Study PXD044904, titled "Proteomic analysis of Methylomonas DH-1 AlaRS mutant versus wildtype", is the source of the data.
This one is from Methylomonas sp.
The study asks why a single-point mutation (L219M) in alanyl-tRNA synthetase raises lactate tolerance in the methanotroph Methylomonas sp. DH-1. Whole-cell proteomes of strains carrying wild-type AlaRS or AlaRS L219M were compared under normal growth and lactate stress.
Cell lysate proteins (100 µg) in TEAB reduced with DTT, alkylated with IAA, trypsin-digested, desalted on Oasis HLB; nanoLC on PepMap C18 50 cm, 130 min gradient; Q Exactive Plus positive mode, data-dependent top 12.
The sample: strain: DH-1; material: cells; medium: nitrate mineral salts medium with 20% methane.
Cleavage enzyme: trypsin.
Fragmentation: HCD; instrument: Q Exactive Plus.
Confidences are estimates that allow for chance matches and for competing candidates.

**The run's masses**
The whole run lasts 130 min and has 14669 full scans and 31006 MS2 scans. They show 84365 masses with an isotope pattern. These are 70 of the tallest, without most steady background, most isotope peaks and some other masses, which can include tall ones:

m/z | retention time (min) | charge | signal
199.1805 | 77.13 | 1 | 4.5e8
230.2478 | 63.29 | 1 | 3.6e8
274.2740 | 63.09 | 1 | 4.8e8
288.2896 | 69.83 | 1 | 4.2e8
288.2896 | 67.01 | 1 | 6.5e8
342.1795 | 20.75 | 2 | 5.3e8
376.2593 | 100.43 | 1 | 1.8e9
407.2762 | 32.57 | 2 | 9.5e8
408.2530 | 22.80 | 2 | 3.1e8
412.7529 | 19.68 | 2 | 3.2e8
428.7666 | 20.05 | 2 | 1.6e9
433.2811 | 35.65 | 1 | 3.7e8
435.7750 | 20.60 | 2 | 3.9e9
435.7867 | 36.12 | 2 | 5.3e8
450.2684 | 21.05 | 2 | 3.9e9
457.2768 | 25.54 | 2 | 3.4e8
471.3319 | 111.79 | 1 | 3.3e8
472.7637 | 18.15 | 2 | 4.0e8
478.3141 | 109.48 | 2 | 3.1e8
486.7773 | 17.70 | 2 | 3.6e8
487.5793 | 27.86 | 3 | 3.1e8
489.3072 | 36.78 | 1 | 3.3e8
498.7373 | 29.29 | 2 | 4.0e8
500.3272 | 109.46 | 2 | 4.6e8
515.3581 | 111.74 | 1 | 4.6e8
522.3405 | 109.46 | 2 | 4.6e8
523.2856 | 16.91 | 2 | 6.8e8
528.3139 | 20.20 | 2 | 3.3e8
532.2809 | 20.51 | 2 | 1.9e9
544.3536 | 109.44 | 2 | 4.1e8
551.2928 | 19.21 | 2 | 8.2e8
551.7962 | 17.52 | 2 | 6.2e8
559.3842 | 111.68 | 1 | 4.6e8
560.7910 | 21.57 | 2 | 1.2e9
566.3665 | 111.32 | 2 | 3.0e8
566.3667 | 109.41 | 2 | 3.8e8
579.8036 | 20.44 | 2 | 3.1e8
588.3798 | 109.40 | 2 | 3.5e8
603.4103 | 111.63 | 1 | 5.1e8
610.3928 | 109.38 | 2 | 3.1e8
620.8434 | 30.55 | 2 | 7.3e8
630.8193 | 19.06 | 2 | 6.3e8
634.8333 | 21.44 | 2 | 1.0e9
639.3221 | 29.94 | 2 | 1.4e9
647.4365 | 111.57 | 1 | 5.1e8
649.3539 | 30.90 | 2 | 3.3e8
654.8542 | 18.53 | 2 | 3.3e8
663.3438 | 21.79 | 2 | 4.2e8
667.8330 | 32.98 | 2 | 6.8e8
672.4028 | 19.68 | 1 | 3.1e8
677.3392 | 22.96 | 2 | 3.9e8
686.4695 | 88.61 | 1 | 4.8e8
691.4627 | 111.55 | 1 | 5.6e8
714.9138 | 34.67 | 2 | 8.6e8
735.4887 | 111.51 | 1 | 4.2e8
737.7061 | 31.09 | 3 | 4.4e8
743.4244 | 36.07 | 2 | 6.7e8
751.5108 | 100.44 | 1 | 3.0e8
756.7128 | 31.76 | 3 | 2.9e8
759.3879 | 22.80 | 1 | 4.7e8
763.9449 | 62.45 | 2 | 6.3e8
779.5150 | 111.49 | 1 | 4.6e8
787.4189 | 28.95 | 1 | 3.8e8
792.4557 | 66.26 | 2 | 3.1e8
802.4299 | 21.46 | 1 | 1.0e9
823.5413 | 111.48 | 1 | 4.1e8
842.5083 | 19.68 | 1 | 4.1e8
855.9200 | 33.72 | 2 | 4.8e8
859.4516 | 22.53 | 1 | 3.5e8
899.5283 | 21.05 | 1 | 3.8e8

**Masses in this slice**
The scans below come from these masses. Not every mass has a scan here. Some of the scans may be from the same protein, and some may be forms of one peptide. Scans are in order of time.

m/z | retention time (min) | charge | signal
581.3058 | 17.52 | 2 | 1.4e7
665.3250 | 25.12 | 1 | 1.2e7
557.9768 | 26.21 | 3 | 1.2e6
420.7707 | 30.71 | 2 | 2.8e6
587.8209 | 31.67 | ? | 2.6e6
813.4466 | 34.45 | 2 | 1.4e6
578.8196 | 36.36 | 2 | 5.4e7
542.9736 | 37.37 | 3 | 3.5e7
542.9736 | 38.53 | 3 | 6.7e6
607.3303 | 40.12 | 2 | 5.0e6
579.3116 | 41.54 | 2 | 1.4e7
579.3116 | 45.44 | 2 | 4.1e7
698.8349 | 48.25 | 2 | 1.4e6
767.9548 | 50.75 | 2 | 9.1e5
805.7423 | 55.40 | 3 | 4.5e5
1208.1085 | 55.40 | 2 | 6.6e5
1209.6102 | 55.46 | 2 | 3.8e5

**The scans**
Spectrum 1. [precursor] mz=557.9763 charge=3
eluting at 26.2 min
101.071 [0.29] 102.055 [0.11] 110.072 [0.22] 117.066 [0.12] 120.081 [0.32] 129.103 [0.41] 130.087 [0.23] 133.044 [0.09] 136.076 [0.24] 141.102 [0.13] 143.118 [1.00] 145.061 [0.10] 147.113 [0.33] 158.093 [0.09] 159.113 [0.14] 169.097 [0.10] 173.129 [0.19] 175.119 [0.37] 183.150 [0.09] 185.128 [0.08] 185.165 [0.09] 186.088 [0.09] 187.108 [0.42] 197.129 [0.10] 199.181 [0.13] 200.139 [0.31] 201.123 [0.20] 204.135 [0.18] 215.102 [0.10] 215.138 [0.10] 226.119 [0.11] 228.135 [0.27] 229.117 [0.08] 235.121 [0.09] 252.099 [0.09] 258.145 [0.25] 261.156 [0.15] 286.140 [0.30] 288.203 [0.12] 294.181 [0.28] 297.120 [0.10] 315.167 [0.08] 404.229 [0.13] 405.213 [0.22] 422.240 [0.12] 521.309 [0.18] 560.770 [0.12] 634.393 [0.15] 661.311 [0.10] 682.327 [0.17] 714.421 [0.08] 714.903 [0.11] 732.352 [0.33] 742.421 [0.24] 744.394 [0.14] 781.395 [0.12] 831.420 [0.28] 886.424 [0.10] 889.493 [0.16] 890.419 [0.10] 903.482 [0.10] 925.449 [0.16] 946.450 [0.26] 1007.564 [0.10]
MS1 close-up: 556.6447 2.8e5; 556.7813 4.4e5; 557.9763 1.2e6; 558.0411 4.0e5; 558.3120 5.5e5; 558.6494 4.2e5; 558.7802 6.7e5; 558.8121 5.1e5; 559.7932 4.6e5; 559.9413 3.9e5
Marked peaks: 147.113 (y(1)), 294.181 (y(2)), 422.240 (y(3)), 521.309 (y(4)), 261.156 (y(4)^2), 634.393 (y(5)), 714.903 (y(12)^2), 145.061 (b(2)), 925.449 (b(9)), 129.103 (y(1)-H2O), 130.087 (y(1)-NH3), 404.229 (y(3)-H2O), 405.213 (y(3)-NH3), 226.119 (b(3)-H2O), 117.066 (a(2)), 315.167 (internal-SVQ), 101.071 (Imm-Q), 120.081 (Imm-F)
First choice: GSVQRPNADLLVQFK, probability 0.99

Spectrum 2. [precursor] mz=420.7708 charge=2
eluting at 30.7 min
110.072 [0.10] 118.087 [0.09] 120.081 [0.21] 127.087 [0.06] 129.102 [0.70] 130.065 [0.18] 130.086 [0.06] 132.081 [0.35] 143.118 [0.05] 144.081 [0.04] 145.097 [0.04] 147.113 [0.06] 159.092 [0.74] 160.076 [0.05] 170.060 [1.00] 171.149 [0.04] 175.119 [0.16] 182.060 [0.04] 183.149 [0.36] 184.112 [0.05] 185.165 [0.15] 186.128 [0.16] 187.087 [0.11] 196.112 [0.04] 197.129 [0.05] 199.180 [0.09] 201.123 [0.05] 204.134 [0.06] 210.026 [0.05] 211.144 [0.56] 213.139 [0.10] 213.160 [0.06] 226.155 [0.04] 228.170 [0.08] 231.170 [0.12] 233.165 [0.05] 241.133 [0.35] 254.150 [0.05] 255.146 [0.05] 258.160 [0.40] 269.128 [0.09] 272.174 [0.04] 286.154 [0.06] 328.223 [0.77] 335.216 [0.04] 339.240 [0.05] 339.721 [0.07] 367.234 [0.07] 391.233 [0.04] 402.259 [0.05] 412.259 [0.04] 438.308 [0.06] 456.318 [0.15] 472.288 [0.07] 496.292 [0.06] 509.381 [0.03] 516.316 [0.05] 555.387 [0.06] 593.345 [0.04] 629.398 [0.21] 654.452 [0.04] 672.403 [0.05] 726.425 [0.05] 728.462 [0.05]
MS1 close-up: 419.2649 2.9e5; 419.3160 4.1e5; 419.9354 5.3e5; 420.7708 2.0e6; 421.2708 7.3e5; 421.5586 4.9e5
Marked peaks: 118.087 (y(1)), 231.170 (y(2)), 328.223 (y(3)), 456.318 (y(4)), 555.387 (y(5)), 654.452 (y(6)), 286.154 (b(2)), 213.160 (y(2)-H2O), 438.308 (y(4)-H2O), 496.292 (b(4)-NH3), 593.345 (b(5)-NH3), 258.160 (a(2)), 412.259 (precursor-NH3^2), 339.240 (internal-KPL), 159.092 (Imm-W)
First choice: WVVKPLV, probability 0.99

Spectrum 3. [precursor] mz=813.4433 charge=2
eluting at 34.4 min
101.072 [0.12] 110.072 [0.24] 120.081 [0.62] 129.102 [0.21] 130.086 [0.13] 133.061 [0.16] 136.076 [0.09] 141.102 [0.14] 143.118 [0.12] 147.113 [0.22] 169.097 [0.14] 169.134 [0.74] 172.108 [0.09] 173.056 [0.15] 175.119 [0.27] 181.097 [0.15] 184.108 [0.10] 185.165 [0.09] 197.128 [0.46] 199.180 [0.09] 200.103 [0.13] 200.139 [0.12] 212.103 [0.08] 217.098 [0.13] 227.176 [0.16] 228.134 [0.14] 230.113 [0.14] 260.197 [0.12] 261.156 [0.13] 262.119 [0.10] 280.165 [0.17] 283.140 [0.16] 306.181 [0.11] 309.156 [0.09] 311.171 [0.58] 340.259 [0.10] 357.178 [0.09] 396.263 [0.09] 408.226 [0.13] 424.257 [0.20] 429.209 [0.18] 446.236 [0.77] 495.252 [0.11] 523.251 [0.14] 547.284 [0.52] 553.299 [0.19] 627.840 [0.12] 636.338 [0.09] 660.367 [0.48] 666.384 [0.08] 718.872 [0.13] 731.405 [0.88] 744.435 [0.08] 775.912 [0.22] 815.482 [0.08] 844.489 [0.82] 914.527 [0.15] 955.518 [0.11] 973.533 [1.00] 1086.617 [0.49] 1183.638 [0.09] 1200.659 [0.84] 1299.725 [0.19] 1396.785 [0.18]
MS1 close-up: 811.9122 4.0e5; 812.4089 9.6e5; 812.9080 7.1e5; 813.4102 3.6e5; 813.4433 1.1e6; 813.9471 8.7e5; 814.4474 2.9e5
Marked peaks: 175.119 (y(1)), 446.236 (y(4)), 547.284 (y(5)), 660.367 (y(6)), 731.405 (y(7)), 844.489 (y(8)), 973.533 (y(9)), 1086.617 (y(10)), 1200.659 (y(11)), 1299.725 (y(12)), 1396.785 (y(13)), 230.113 (b(3)), 429.209 (y(4)-NH3), 955.518 (y(9)-H2O), 1183.638 (y(11)-NH3), 212.103 (b(3)-H2O), 309.156 (b(4)-H2O), 408.226 (b(5)-H2O), 523.251 (b(6)-NH3), 636.338 (b(7)-NH3), 101.072 (a(2)), 169.134 (internal-PV-CO), 197.128 (internal-PV), 200.139 (internal-NL-CO), 228.134 (internal-NL), 311.171 (internal-PVN), 357.178 (internal-NLE), 424.257 (internal-PVNL), 553.299 (internal-PVNLE), 666.384 (internal-PVNLEL)
First choice: AGTPVNLELALTPSSR, probability 0.99

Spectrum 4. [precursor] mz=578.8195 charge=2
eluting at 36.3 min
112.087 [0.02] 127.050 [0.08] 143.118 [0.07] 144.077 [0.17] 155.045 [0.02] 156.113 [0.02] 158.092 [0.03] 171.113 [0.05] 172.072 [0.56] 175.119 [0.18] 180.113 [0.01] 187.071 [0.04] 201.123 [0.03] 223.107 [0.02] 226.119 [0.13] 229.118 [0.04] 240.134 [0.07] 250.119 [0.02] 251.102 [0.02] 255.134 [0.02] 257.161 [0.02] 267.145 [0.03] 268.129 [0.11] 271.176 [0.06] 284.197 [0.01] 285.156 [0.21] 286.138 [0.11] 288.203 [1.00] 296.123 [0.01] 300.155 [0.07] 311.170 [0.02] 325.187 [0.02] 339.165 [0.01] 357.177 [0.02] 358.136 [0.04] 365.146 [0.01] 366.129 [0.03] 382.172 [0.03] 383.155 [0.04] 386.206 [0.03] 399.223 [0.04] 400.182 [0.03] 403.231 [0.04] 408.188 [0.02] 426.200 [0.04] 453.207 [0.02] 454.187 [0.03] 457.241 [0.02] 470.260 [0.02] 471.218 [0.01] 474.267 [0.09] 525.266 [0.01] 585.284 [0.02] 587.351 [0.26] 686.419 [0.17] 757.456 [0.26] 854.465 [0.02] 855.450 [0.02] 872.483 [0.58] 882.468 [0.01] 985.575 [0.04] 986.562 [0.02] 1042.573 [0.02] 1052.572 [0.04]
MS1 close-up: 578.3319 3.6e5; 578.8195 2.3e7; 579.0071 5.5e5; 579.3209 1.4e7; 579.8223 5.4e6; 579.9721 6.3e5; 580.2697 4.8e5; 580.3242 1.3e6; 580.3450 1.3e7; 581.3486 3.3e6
Marked peaks: 175.119 (y(1)), 288.203 (y(2)), 403.231 (y(3)), 474.267 (y(4)), 587.351 (y(5)), 686.419 (y(6)), 757.456 (y(7)), 872.483 (y(8)), 985.575 (y(9)), 172.072 (b(2)), 285.156 (b(3)), 400.182 (b(4)), 471.218 (b(5)), 158.092 (y(1)-NH3), 271.176 (y(2)-NH3), 386.206 (y(3)-NH3), 457.241 (y(4)-NH3), 854.465 (y(8)-H2O), 855.450 (y(8)-NH3), 155.045 (b(2)-NH3), 267.145 (b(3)-H2O), 268.129 (b(3)-NH3), 382.172 (b(4)-H2O), 383.155 (b(4)-NH3), 453.207 (b(5)-H2O), 144.077 (a(2)), 257.161 (a(3)), 143.118 (internal-GI-CO), 171.113 (internal-GI), 187.071 (internal-DA), 201.123 (internal-ID-CO), 229.118 (internal-ID), 284.197 (internal-AVL), 286.138 (internal-GID), 300.155 (internal-IDA), 357.177 (internal-GIDA), 399.223 (internal-IDAV), 112.087 (Imm-R-NH3)
First choice: NGIDAVLADLR, probability 0.50; else NGIDAVLADIR, probability 0.50
The sequence fits with Ile and with Leu.

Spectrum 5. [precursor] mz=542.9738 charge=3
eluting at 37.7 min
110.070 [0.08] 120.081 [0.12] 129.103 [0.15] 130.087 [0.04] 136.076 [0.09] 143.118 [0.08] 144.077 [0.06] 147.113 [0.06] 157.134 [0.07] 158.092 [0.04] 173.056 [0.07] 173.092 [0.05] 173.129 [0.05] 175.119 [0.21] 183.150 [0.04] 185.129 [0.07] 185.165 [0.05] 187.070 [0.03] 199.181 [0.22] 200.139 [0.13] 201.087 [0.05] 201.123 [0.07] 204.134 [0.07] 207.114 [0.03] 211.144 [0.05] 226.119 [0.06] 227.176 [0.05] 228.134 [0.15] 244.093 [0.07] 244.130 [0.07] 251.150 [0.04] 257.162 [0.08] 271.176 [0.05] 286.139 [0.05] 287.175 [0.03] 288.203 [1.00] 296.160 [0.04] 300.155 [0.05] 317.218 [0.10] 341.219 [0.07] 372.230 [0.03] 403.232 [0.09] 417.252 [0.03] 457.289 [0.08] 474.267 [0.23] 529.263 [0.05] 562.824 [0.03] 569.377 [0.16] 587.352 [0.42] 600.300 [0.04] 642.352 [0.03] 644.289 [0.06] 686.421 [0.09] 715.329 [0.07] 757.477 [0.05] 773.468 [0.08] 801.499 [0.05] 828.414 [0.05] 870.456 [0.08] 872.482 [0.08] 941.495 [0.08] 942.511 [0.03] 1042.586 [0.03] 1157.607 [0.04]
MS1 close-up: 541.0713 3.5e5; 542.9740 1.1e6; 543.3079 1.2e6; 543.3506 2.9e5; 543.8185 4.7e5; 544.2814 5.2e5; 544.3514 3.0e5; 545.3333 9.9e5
Marked peaks: 175.119 (y(1)), 288.203 (y(2)), 403.232 (y(3)), 474.267 (y(4)), 587.352 (y(5)), 686.421 (y(6)), 872.482 (y(8)), 1042.586 (y(10)), 1157.607 (y(11)), 227.176 (b(2)), 642.352 (b(6)), 870.456 (b(8)), 941.495 (b(9)), 158.092 (y(1)-NH3), 271.176 (y(2)-NH3), 199.181 (a(2)), 157.134 (internal-LA-CO), 173.056 (internal-N(deam)G), 185.129 (internal-LA), 187.070 (internal-DA), 244.130 (internal-DK), 286.139 (internal-N(deam)GI), 300.155 (internal-IDA)
First choice: IIDKN(deam)GIDAVLADLR, probability 0.50; else IIDKN(deam)GIDAVLADIR, probability 0.50
The sequence fits with Ile and with Leu.

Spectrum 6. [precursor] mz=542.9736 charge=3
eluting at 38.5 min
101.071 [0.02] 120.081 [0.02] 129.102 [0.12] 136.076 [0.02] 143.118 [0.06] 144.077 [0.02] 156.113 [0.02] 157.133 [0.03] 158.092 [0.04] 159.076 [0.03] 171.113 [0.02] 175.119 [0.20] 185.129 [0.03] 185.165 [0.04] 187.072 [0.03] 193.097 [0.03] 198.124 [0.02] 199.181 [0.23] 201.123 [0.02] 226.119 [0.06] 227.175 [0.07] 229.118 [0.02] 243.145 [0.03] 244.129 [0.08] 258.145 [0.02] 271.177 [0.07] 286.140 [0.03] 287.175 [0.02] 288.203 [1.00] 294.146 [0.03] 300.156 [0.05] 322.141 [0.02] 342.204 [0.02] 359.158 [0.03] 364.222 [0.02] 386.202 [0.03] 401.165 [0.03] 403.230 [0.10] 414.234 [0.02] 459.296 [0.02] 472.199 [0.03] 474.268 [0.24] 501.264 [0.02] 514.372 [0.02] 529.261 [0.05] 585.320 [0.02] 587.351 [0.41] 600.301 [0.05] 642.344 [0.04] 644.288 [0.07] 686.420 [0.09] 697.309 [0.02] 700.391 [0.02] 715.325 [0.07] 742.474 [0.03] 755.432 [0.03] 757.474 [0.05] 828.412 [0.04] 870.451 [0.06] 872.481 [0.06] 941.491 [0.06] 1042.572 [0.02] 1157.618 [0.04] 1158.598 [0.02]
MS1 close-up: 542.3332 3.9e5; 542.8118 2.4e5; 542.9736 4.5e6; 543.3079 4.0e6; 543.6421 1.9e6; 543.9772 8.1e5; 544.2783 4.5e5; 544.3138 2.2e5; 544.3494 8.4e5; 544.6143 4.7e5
Marked peaks: 175.119 (y(1)), 288.203 (y(2)), 403.230 (y(3)), 474.268 (y(4)), 587.351 (y(5)), 686.420 (y(6)), 872.481 (y(8)), 1157.618 (y(11)), 227.175 (b(2)), 342.204 (b(3)), 585.320 (b(5)), 642.344 (b(6)), 755.432 (b(7)), 870.451 (b(8)), 941.491 (b(9)), 158.092 (y(1)-NH3), 271.177 (y(2)-NH3), 386.202 (y(3)-NH3), 199.181 (a(2)), 143.118 (internal-GI-CO), 157.133 (internal-LA-CO), 159.076 (internal-DA-CO), 171.113 (internal-GI), 185.129 (internal-LA), 187.072 (internal-DA), 201.123 (internal-ID-CO), 229.118 (internal-ID), 244.129 (internal-DK), 286.140 (internal-N(deam)GI), 300.156 (internal-IDA), 359.158 (internal-DKN(deam)), 401.165 (internal-N(deam)GID), 414.234 (internal-KN(deam)GI)
First choice: IIDKN(deam)GIDAVLADLR, probability 0.50; else IIDKN(deam)GIDAVLADIR, probability 0.50
The sequence fits with Ile and with Leu.

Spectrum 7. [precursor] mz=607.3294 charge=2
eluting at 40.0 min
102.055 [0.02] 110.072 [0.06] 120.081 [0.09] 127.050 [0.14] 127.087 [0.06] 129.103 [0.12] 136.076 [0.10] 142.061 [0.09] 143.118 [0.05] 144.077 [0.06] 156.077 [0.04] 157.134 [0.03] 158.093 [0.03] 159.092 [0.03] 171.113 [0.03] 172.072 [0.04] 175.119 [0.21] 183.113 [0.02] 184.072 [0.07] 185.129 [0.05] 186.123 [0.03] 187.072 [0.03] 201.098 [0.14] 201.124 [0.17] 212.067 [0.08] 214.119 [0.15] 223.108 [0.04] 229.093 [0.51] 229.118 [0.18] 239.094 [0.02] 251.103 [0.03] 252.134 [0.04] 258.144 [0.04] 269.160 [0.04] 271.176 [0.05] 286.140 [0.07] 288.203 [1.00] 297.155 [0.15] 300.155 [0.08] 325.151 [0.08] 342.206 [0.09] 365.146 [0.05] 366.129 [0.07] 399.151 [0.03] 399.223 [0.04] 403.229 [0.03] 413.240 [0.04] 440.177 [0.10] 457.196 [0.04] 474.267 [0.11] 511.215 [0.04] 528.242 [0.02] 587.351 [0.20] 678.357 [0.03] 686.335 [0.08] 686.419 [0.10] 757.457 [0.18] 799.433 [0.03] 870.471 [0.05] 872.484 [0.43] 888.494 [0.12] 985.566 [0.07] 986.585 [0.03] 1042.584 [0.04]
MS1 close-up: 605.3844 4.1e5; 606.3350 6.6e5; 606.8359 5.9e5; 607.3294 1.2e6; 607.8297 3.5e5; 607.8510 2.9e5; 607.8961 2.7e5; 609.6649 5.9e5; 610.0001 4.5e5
Marked peaks: 175.119 (y(1)), 288.203 (y(2)), 403.229 (y(3)), 474.267 (y(4)), 587.351 (y(5)), 686.419 (y(6)), 757.457 (y(7)), 872.484 (y(8)), 985.566 (y(9)), 1042.584 (y(10)), 172.072 (b(1)), 229.093 (b(2)), 528.242 (b(5)), 158.093 (y(1)-NH3), 271.176 (y(2)-NH3), 212.067 (b(2)-NH3), 325.151 (b(3)-NH3), 440.177 (b(4)-NH3), 511.215 (b(5)-NH3), 144.077 (a(1)), 201.098 (a(2)), 143.118 (internal-GI-CO), 157.134 (internal-LA-CO), 171.113 (internal-GI), 185.129 (internal-LA), 187.072 (internal-DA), 201.124 (internal-ID-CO), 229.118 (internal-ID), 286.140 (internal-GID), 300.155 (internal-IDA), 399.223 (internal-IDAV), 413.240 (internal-LADL)
First choice: (cam)-NGIDAVLADLR, probability 0.40; else (cam)-NGIDAVLADIR, probability 0.40
The sequence fits with Ile and with Leu.

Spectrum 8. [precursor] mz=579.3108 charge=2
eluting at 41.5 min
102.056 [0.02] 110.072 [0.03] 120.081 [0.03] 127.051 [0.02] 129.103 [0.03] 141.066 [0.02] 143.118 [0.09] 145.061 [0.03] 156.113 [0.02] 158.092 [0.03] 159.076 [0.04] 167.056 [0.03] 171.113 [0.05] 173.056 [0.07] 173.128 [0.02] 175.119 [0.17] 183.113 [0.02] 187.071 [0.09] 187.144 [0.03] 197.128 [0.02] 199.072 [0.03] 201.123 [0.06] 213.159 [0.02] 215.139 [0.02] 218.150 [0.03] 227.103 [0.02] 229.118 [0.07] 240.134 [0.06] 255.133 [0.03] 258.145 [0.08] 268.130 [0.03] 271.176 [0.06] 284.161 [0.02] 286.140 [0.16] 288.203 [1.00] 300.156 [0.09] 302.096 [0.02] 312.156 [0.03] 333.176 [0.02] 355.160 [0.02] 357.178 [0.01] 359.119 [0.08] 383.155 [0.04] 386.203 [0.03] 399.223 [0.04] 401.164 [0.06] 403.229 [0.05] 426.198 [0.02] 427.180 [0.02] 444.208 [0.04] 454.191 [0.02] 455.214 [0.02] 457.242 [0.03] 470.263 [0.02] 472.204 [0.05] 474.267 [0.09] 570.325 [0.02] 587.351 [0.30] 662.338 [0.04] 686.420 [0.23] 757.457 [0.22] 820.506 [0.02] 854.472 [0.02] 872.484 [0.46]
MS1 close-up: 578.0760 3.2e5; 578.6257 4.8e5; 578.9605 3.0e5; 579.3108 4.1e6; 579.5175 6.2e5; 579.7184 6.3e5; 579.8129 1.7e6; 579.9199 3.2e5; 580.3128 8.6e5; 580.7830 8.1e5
Marked peaks: 175.119 (y(1)), 288.203 (y(2)), 403.229 (y(3)), 474.267 (y(4)), 587.351 (y(5)), 686.420 (y(6)), 757.457 (y(7)), 872.484 (y(8)), 173.056 (b(2)), 286.140 (b(3)), 401.164 (b(4)), 472.204 (b(5)), 158.092 (y(1)-NH3), 271.176 (y(2)-NH3), 386.203 (y(3)-NH3), 457.242 (y(4)-NH3), 570.325 (y(5)-NH3), 854.472 (y(8)-H2O), 268.130 (b(3)-H2O), 383.155 (b(4)-H2O), 454.191 (b(5)-H2O), 145.061 (a(2)), 258.145 (a(3)), 444.208 (a(5)), 143.118 (internal-GI-CO), 159.076 (internal-DA-CO), 171.113 (internal-GI), 187.071 (internal-DA), 201.123 (internal-ID-CO), 213.159 (internal-VL), 229.118 (internal-ID), 300.156 (internal-IDA), 357.178 (internal-GIDA), 399.223 (internal-IDAV)
First choice: N(deam)GIDAVLADLR, probability 0.50; else N(deam)GIDAVLADIR, probability 0.50
The sequence fits with Ile and with Leu.

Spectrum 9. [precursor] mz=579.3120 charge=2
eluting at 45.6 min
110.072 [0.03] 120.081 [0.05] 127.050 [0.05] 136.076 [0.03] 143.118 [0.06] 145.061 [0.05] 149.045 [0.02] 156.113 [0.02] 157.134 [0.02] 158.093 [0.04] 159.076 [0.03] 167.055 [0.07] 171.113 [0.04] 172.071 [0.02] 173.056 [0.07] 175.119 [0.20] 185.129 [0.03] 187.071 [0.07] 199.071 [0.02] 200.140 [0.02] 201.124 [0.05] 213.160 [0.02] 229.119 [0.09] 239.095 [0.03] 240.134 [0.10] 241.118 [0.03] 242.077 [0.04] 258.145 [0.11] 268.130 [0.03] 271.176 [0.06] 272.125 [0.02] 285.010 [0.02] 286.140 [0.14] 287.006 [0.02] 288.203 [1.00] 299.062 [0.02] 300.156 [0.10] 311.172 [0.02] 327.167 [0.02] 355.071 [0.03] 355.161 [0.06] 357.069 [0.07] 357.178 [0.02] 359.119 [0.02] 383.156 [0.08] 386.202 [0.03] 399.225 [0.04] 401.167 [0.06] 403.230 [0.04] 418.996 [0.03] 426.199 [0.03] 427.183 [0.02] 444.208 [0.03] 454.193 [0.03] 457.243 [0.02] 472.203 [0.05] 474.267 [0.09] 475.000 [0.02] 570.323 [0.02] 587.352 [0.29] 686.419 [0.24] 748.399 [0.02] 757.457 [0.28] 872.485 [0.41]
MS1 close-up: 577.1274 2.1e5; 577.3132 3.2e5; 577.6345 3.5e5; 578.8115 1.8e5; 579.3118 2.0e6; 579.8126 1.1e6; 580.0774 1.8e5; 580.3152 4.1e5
Marked peaks: 175.119 (y(1)), 288.203 (y(2)), 403.230 (y(3)), 474.267 (y(4)), 587.352 (y(5)), 686.419 (y(6)), 757.457 (y(7)), 872.485 (y(8)), 173.056 (b(2)), 286.140 (b(3)), 401.167 (b(4)), 472.203 (b(5)), 158.093 (y(1)-NH3), 271.176 (y(2)-NH3), 386.202 (y(3)-NH3), 457.243 (y(4)-NH3), 570.323 (y(5)-NH3), 268.130 (b(3)-H2O), 383.156 (b(4)-H2O), 454.193 (b(5)-H2O), 145.061 (a(2)), 258.145 (a(3)), 444.208 (a(5)), 143.118 (internal-GI-CO), 157.134 (internal-LA-CO), 159.076 (internal-DA-CO), 171.113 (internal-GI), 185.129 (internal-LA), 187.071 (internal-DA), 201.124 (internal-ID-CO), 213.160 (internal-VL), 229.119 (internal-ID), 300.156 (internal-IDA), 357.178 (internal-GIDA), 399.225 (internal-IDAV)
First choice: N(deam)GIDAVLADLR, probability 0.50; else N(deam)GIDAVLADIR, probability 0.50
The sequence fits with Ile and with Leu.

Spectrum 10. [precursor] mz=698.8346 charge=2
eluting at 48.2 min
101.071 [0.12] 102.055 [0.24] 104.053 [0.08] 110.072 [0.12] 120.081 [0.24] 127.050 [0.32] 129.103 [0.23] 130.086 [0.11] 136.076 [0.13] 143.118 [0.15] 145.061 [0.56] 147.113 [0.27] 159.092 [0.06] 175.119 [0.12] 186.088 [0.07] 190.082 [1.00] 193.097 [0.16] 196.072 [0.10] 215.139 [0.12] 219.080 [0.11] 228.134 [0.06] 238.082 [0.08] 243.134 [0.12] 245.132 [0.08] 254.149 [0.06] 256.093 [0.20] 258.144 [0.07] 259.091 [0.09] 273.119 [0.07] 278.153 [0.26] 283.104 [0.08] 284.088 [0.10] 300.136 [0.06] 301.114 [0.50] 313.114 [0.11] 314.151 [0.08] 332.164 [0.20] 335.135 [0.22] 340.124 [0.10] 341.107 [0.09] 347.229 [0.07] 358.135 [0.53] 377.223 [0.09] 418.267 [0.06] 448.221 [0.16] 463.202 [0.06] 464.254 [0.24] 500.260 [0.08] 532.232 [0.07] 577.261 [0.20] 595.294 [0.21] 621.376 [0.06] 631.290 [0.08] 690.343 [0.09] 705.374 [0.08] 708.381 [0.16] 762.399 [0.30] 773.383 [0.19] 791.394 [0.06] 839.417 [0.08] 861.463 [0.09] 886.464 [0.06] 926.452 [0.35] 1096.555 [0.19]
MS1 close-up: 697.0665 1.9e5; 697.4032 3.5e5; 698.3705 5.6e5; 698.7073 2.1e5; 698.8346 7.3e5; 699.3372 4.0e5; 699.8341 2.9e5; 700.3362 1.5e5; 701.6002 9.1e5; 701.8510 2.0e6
Marked peaks: none
First choice: unidentified

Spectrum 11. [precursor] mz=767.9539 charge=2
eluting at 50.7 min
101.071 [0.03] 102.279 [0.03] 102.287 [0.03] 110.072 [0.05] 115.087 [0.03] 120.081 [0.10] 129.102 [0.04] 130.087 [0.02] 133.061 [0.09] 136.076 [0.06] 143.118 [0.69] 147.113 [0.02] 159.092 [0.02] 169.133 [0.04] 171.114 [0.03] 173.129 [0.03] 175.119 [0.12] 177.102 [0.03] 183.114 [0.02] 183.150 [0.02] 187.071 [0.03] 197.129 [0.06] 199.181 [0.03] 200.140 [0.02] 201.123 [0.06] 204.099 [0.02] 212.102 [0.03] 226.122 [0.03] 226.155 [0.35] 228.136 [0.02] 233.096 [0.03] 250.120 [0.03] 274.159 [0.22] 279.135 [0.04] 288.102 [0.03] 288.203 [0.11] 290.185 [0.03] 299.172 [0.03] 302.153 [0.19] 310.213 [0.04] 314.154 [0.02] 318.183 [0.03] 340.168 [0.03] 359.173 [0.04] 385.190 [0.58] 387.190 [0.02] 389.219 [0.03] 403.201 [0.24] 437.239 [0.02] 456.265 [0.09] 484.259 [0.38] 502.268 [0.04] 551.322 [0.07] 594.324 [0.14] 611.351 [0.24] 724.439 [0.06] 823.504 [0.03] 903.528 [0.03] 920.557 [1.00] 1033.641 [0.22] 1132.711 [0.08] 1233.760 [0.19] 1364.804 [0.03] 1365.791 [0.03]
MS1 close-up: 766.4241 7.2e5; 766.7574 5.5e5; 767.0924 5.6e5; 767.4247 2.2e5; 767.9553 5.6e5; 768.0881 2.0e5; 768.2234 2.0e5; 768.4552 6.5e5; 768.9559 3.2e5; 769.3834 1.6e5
Marked peaks: none
First choice: no confident match

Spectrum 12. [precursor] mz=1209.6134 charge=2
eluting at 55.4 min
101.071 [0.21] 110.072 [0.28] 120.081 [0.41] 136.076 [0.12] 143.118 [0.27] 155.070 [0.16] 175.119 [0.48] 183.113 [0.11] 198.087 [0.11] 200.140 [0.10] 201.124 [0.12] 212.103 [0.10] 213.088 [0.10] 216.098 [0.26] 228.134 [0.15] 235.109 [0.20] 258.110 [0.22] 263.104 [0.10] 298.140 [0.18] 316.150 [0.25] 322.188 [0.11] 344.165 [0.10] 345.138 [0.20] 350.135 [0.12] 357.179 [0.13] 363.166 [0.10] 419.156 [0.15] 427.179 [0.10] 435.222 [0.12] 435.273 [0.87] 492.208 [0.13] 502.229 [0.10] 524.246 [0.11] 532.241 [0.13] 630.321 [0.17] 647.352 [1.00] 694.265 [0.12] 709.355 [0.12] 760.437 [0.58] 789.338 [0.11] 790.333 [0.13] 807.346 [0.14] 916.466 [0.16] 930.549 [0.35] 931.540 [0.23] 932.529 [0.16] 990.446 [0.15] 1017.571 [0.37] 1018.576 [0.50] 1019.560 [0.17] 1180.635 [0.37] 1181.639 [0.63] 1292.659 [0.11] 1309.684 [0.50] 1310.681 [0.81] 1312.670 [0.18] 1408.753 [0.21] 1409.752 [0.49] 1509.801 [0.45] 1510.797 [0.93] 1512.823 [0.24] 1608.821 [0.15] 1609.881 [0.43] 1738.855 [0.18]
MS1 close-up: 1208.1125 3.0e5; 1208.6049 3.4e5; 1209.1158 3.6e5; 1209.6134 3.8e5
Marked peaks: 175.119 (y(1)), 322.188 (y(2)), 435.273 (y(3)), 647.352 (y(5)), 760.437 (y(6)), 930.549 (y(8)), 1017.571 (y(9)), 1180.635 (y(10)), 1309.684 (y(11)), 1408.753 (y(12)), 1509.801 (y(13)), 201.124 (b(2)), 316.150 (b(3)), 807.346 (b(7)), 630.321 (y(5)-NH3), 1292.659 (y(11)-NH3), 183.113 (b(2)-H2O), 298.140 (b(3)-H2O), 532.241 (b(5)-H2O), 789.338 (b(7)-H2O), 790.333 (b(7)-NH3), 990.446 (b(9)-NH3), 198.087 (internal-SQ-H2O), 213.088 (internal-PD), 216.098 (internal-SQ), 235.109 (internal-FS), 258.110 (internal-QE), 263.104 (internal-DF), 345.138 (internal-SQE), 350.135 (internal-SDF), 357.179 (internal-QEV), 363.166 (internal-FSQ), 492.208 (internal-FSQE), 101.071 (Imm-Q), 120.081 (Imm-F), 136.076 (Imm-Y), 1018.576 (y(9)+i), 1181.639 (y(10)+i), 1310.681 (y(11)+i), 1409.752 (y(12)+i), 1510.797 (y(13)+i)
First choice: LSDFSQEVTVEYSGILPDLFR as its M+3 isotope, probability 0.99

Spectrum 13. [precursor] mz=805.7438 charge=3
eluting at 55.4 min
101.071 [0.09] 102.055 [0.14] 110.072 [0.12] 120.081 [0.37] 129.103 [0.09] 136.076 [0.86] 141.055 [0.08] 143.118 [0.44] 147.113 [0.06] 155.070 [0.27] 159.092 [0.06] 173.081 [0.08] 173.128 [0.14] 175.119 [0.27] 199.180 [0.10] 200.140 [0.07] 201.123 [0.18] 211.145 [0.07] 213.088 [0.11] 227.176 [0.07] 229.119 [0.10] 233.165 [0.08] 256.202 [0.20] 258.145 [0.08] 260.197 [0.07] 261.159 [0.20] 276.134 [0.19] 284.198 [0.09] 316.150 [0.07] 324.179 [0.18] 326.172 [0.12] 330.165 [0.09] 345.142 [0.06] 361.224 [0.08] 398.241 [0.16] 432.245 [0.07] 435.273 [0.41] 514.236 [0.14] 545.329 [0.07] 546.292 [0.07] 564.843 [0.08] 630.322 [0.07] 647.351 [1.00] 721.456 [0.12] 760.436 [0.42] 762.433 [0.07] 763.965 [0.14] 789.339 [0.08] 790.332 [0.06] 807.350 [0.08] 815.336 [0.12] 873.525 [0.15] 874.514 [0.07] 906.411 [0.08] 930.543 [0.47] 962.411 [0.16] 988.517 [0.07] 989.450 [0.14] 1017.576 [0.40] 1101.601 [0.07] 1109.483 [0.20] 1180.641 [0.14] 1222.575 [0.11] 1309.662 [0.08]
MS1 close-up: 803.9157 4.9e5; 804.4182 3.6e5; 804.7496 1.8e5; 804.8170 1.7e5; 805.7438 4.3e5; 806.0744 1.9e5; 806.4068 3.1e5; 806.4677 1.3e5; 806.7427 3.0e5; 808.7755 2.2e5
Marked peaks: 175.119 (y(1)), 435.273 (y(3)), 647.351 (y(5)), 324.179 (y(5)^2), 760.436 (y(6)), 873.525 (y(7)), 930.543 (y(8)), 1017.576 (y(9)), 1180.641 (y(10)), 1309.662 (y(11)), 201.123 (b(2)), 316.150 (b(3)), 807.350 (b(7)), 906.411 (b(8)), 630.322 (y(5)-NH3), 789.339 (b(7)-H2O), 790.332 (b(7)-NH3), 989.450 (b(9)-H2O), 173.128 (a(2)), 199.180 (internal-IL-CO), 211.145 (internal-LP), 213.088 (internal-PD), 227.176 (internal-IL), 229.119 (internal-EV), 233.165 (internal-LF-CO), 258.145 (internal-SGI), 261.159 (internal-LF), 284.198 (internal-GIL), 326.172 (internal-LPD), 330.165 (internal-EVT), 345.142 (internal-SQE), 101.071 (Imm-Q), 102.055 (Imm-E), 120.081 (Imm-F), 136.076 (Imm-Y)
First choice: LSDFSQEVTVEYSGILPDLFR, probability 0.99

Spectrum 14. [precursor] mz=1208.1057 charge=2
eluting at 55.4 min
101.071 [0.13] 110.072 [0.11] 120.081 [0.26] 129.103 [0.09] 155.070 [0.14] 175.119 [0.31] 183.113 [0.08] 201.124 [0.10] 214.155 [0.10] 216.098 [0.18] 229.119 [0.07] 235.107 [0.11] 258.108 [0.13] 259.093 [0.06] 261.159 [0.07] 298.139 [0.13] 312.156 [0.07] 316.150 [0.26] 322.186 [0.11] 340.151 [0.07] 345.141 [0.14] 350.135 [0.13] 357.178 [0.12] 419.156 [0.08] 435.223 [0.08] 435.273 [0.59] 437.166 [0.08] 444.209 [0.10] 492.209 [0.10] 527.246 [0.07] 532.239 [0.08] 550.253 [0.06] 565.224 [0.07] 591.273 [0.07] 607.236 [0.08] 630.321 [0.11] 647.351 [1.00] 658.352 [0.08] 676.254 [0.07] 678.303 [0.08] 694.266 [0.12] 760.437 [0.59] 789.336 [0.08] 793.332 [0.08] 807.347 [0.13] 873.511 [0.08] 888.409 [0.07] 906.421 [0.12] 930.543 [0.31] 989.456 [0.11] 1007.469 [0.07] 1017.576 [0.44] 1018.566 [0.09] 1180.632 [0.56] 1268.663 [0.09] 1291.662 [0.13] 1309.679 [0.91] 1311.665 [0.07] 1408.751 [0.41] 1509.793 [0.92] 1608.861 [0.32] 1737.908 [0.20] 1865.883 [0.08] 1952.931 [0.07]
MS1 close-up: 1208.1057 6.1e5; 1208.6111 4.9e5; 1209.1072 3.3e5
Same neutral mass as scan 13, at another charge and at about the same time. Shared peaks include that scan's y(3), y(5), y(6), y(7), y(8), y(9), y(10) and y(11).
Marked peaks: 175.119 (y(1)), 322.186 (y(2)), 435.273 (y(3)), 647.351 (y(5)), 760.437 (y(6)), 873.511 (y(7)), 930.543 (y(8)), 1017.576 (y(9)), 1180.632 (y(10)), 1309.679 (y(11)), 1408.751 (y(12)), 1509.793 (y(13)), 1608.861 (y(14)), 1737.908 (y(15)), 201.124 (b(2)), 316.150 (b(3)), 550.253 (b(5)), 678.303 (b(6)), 807.347 (b(7)), 906.421 (b(8)), 1007.469 (b(9)), 630.321 (y(5)-NH3), 1291.662 (y(11)-H2O), 183.113 (b(2)-H2O), 298.139 (b(3)-H2O), 532.239 (b(5)-H2O), 789.336 (b(7)-H2O), 888.409 (b(8)-H2O), 989.456 (b(9)-H2O), 216.098 (internal-SQ), 229.119 (internal-EV), 235.107 (internal-FS), 258.108 (internal-QE), 261.159 (internal-LF), 345.141 (internal-SQE), 350.135 (internal-SDF), 357.178 (internal-QEV), 437.166 (internal-SDFS), 444.209 (internal-SQEV), 492.209 (internal-FSQE), 101.071 (Imm-Q), 120.081 (Imm-F)
First choice: LSDFSQEVTVEYSGILPDLFR, probability 0.99

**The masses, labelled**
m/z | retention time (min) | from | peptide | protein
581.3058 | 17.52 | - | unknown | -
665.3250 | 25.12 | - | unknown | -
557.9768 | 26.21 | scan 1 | GSVQRPNADLLVQFK | ccmE
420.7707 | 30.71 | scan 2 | WVVKPLV | hisZ
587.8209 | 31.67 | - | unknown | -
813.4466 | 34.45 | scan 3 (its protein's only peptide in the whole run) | AGTPVNLELALTPSSR | Riboflavin synthase (A0A177N325) (rests on one peptide)
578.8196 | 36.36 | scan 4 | NGIDAVLADLR (I or L uncertain) | rpmB
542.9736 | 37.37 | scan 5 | IIDKN(deam)GIDAVLADLR (I or L uncertain) | rpmB
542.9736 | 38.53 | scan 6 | IIDKN(deam)GIDAVLADLR (I or L uncertain) | rpmB
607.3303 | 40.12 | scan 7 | (cam)-NGIDAVLADLR (only a guess) | rpmB, if the peptide is right
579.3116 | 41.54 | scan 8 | N(deam)GIDAVLADLR (I or L uncertain) | rpmB
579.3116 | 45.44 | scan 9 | N(deam)GIDAVLADLR (I or L uncertain) | rpmB
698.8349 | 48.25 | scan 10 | unknown | -
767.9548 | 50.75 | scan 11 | unknown | -
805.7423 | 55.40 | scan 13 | LSDFSQEVTVEYSGILPDLFR | ccmE
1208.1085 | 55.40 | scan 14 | LSDFSQEVTVEYSGILPDLFR | ccmE
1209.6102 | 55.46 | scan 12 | LSDFSQEVTVEYSGILPDLFR as its M+3 isotope | ccmE

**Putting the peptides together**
- Scans 1, 12, 13 and 14: 2 peptides of Cytochrome c-type biogenesis protein CcmE (ccmE, A0A177N621, Methylomonas koyamae). These scans cover residues 63-98 of its 144 residues.
- Scans 4, 5, 6, 8 and 9: 2 peptides of Large ribosomal subunit protein bL28 (rpmB, A0ABY2CKF2, Methylomonas methanica). These scans cover residues 58-72 of its 78 residues. Scan 7 may belong here too.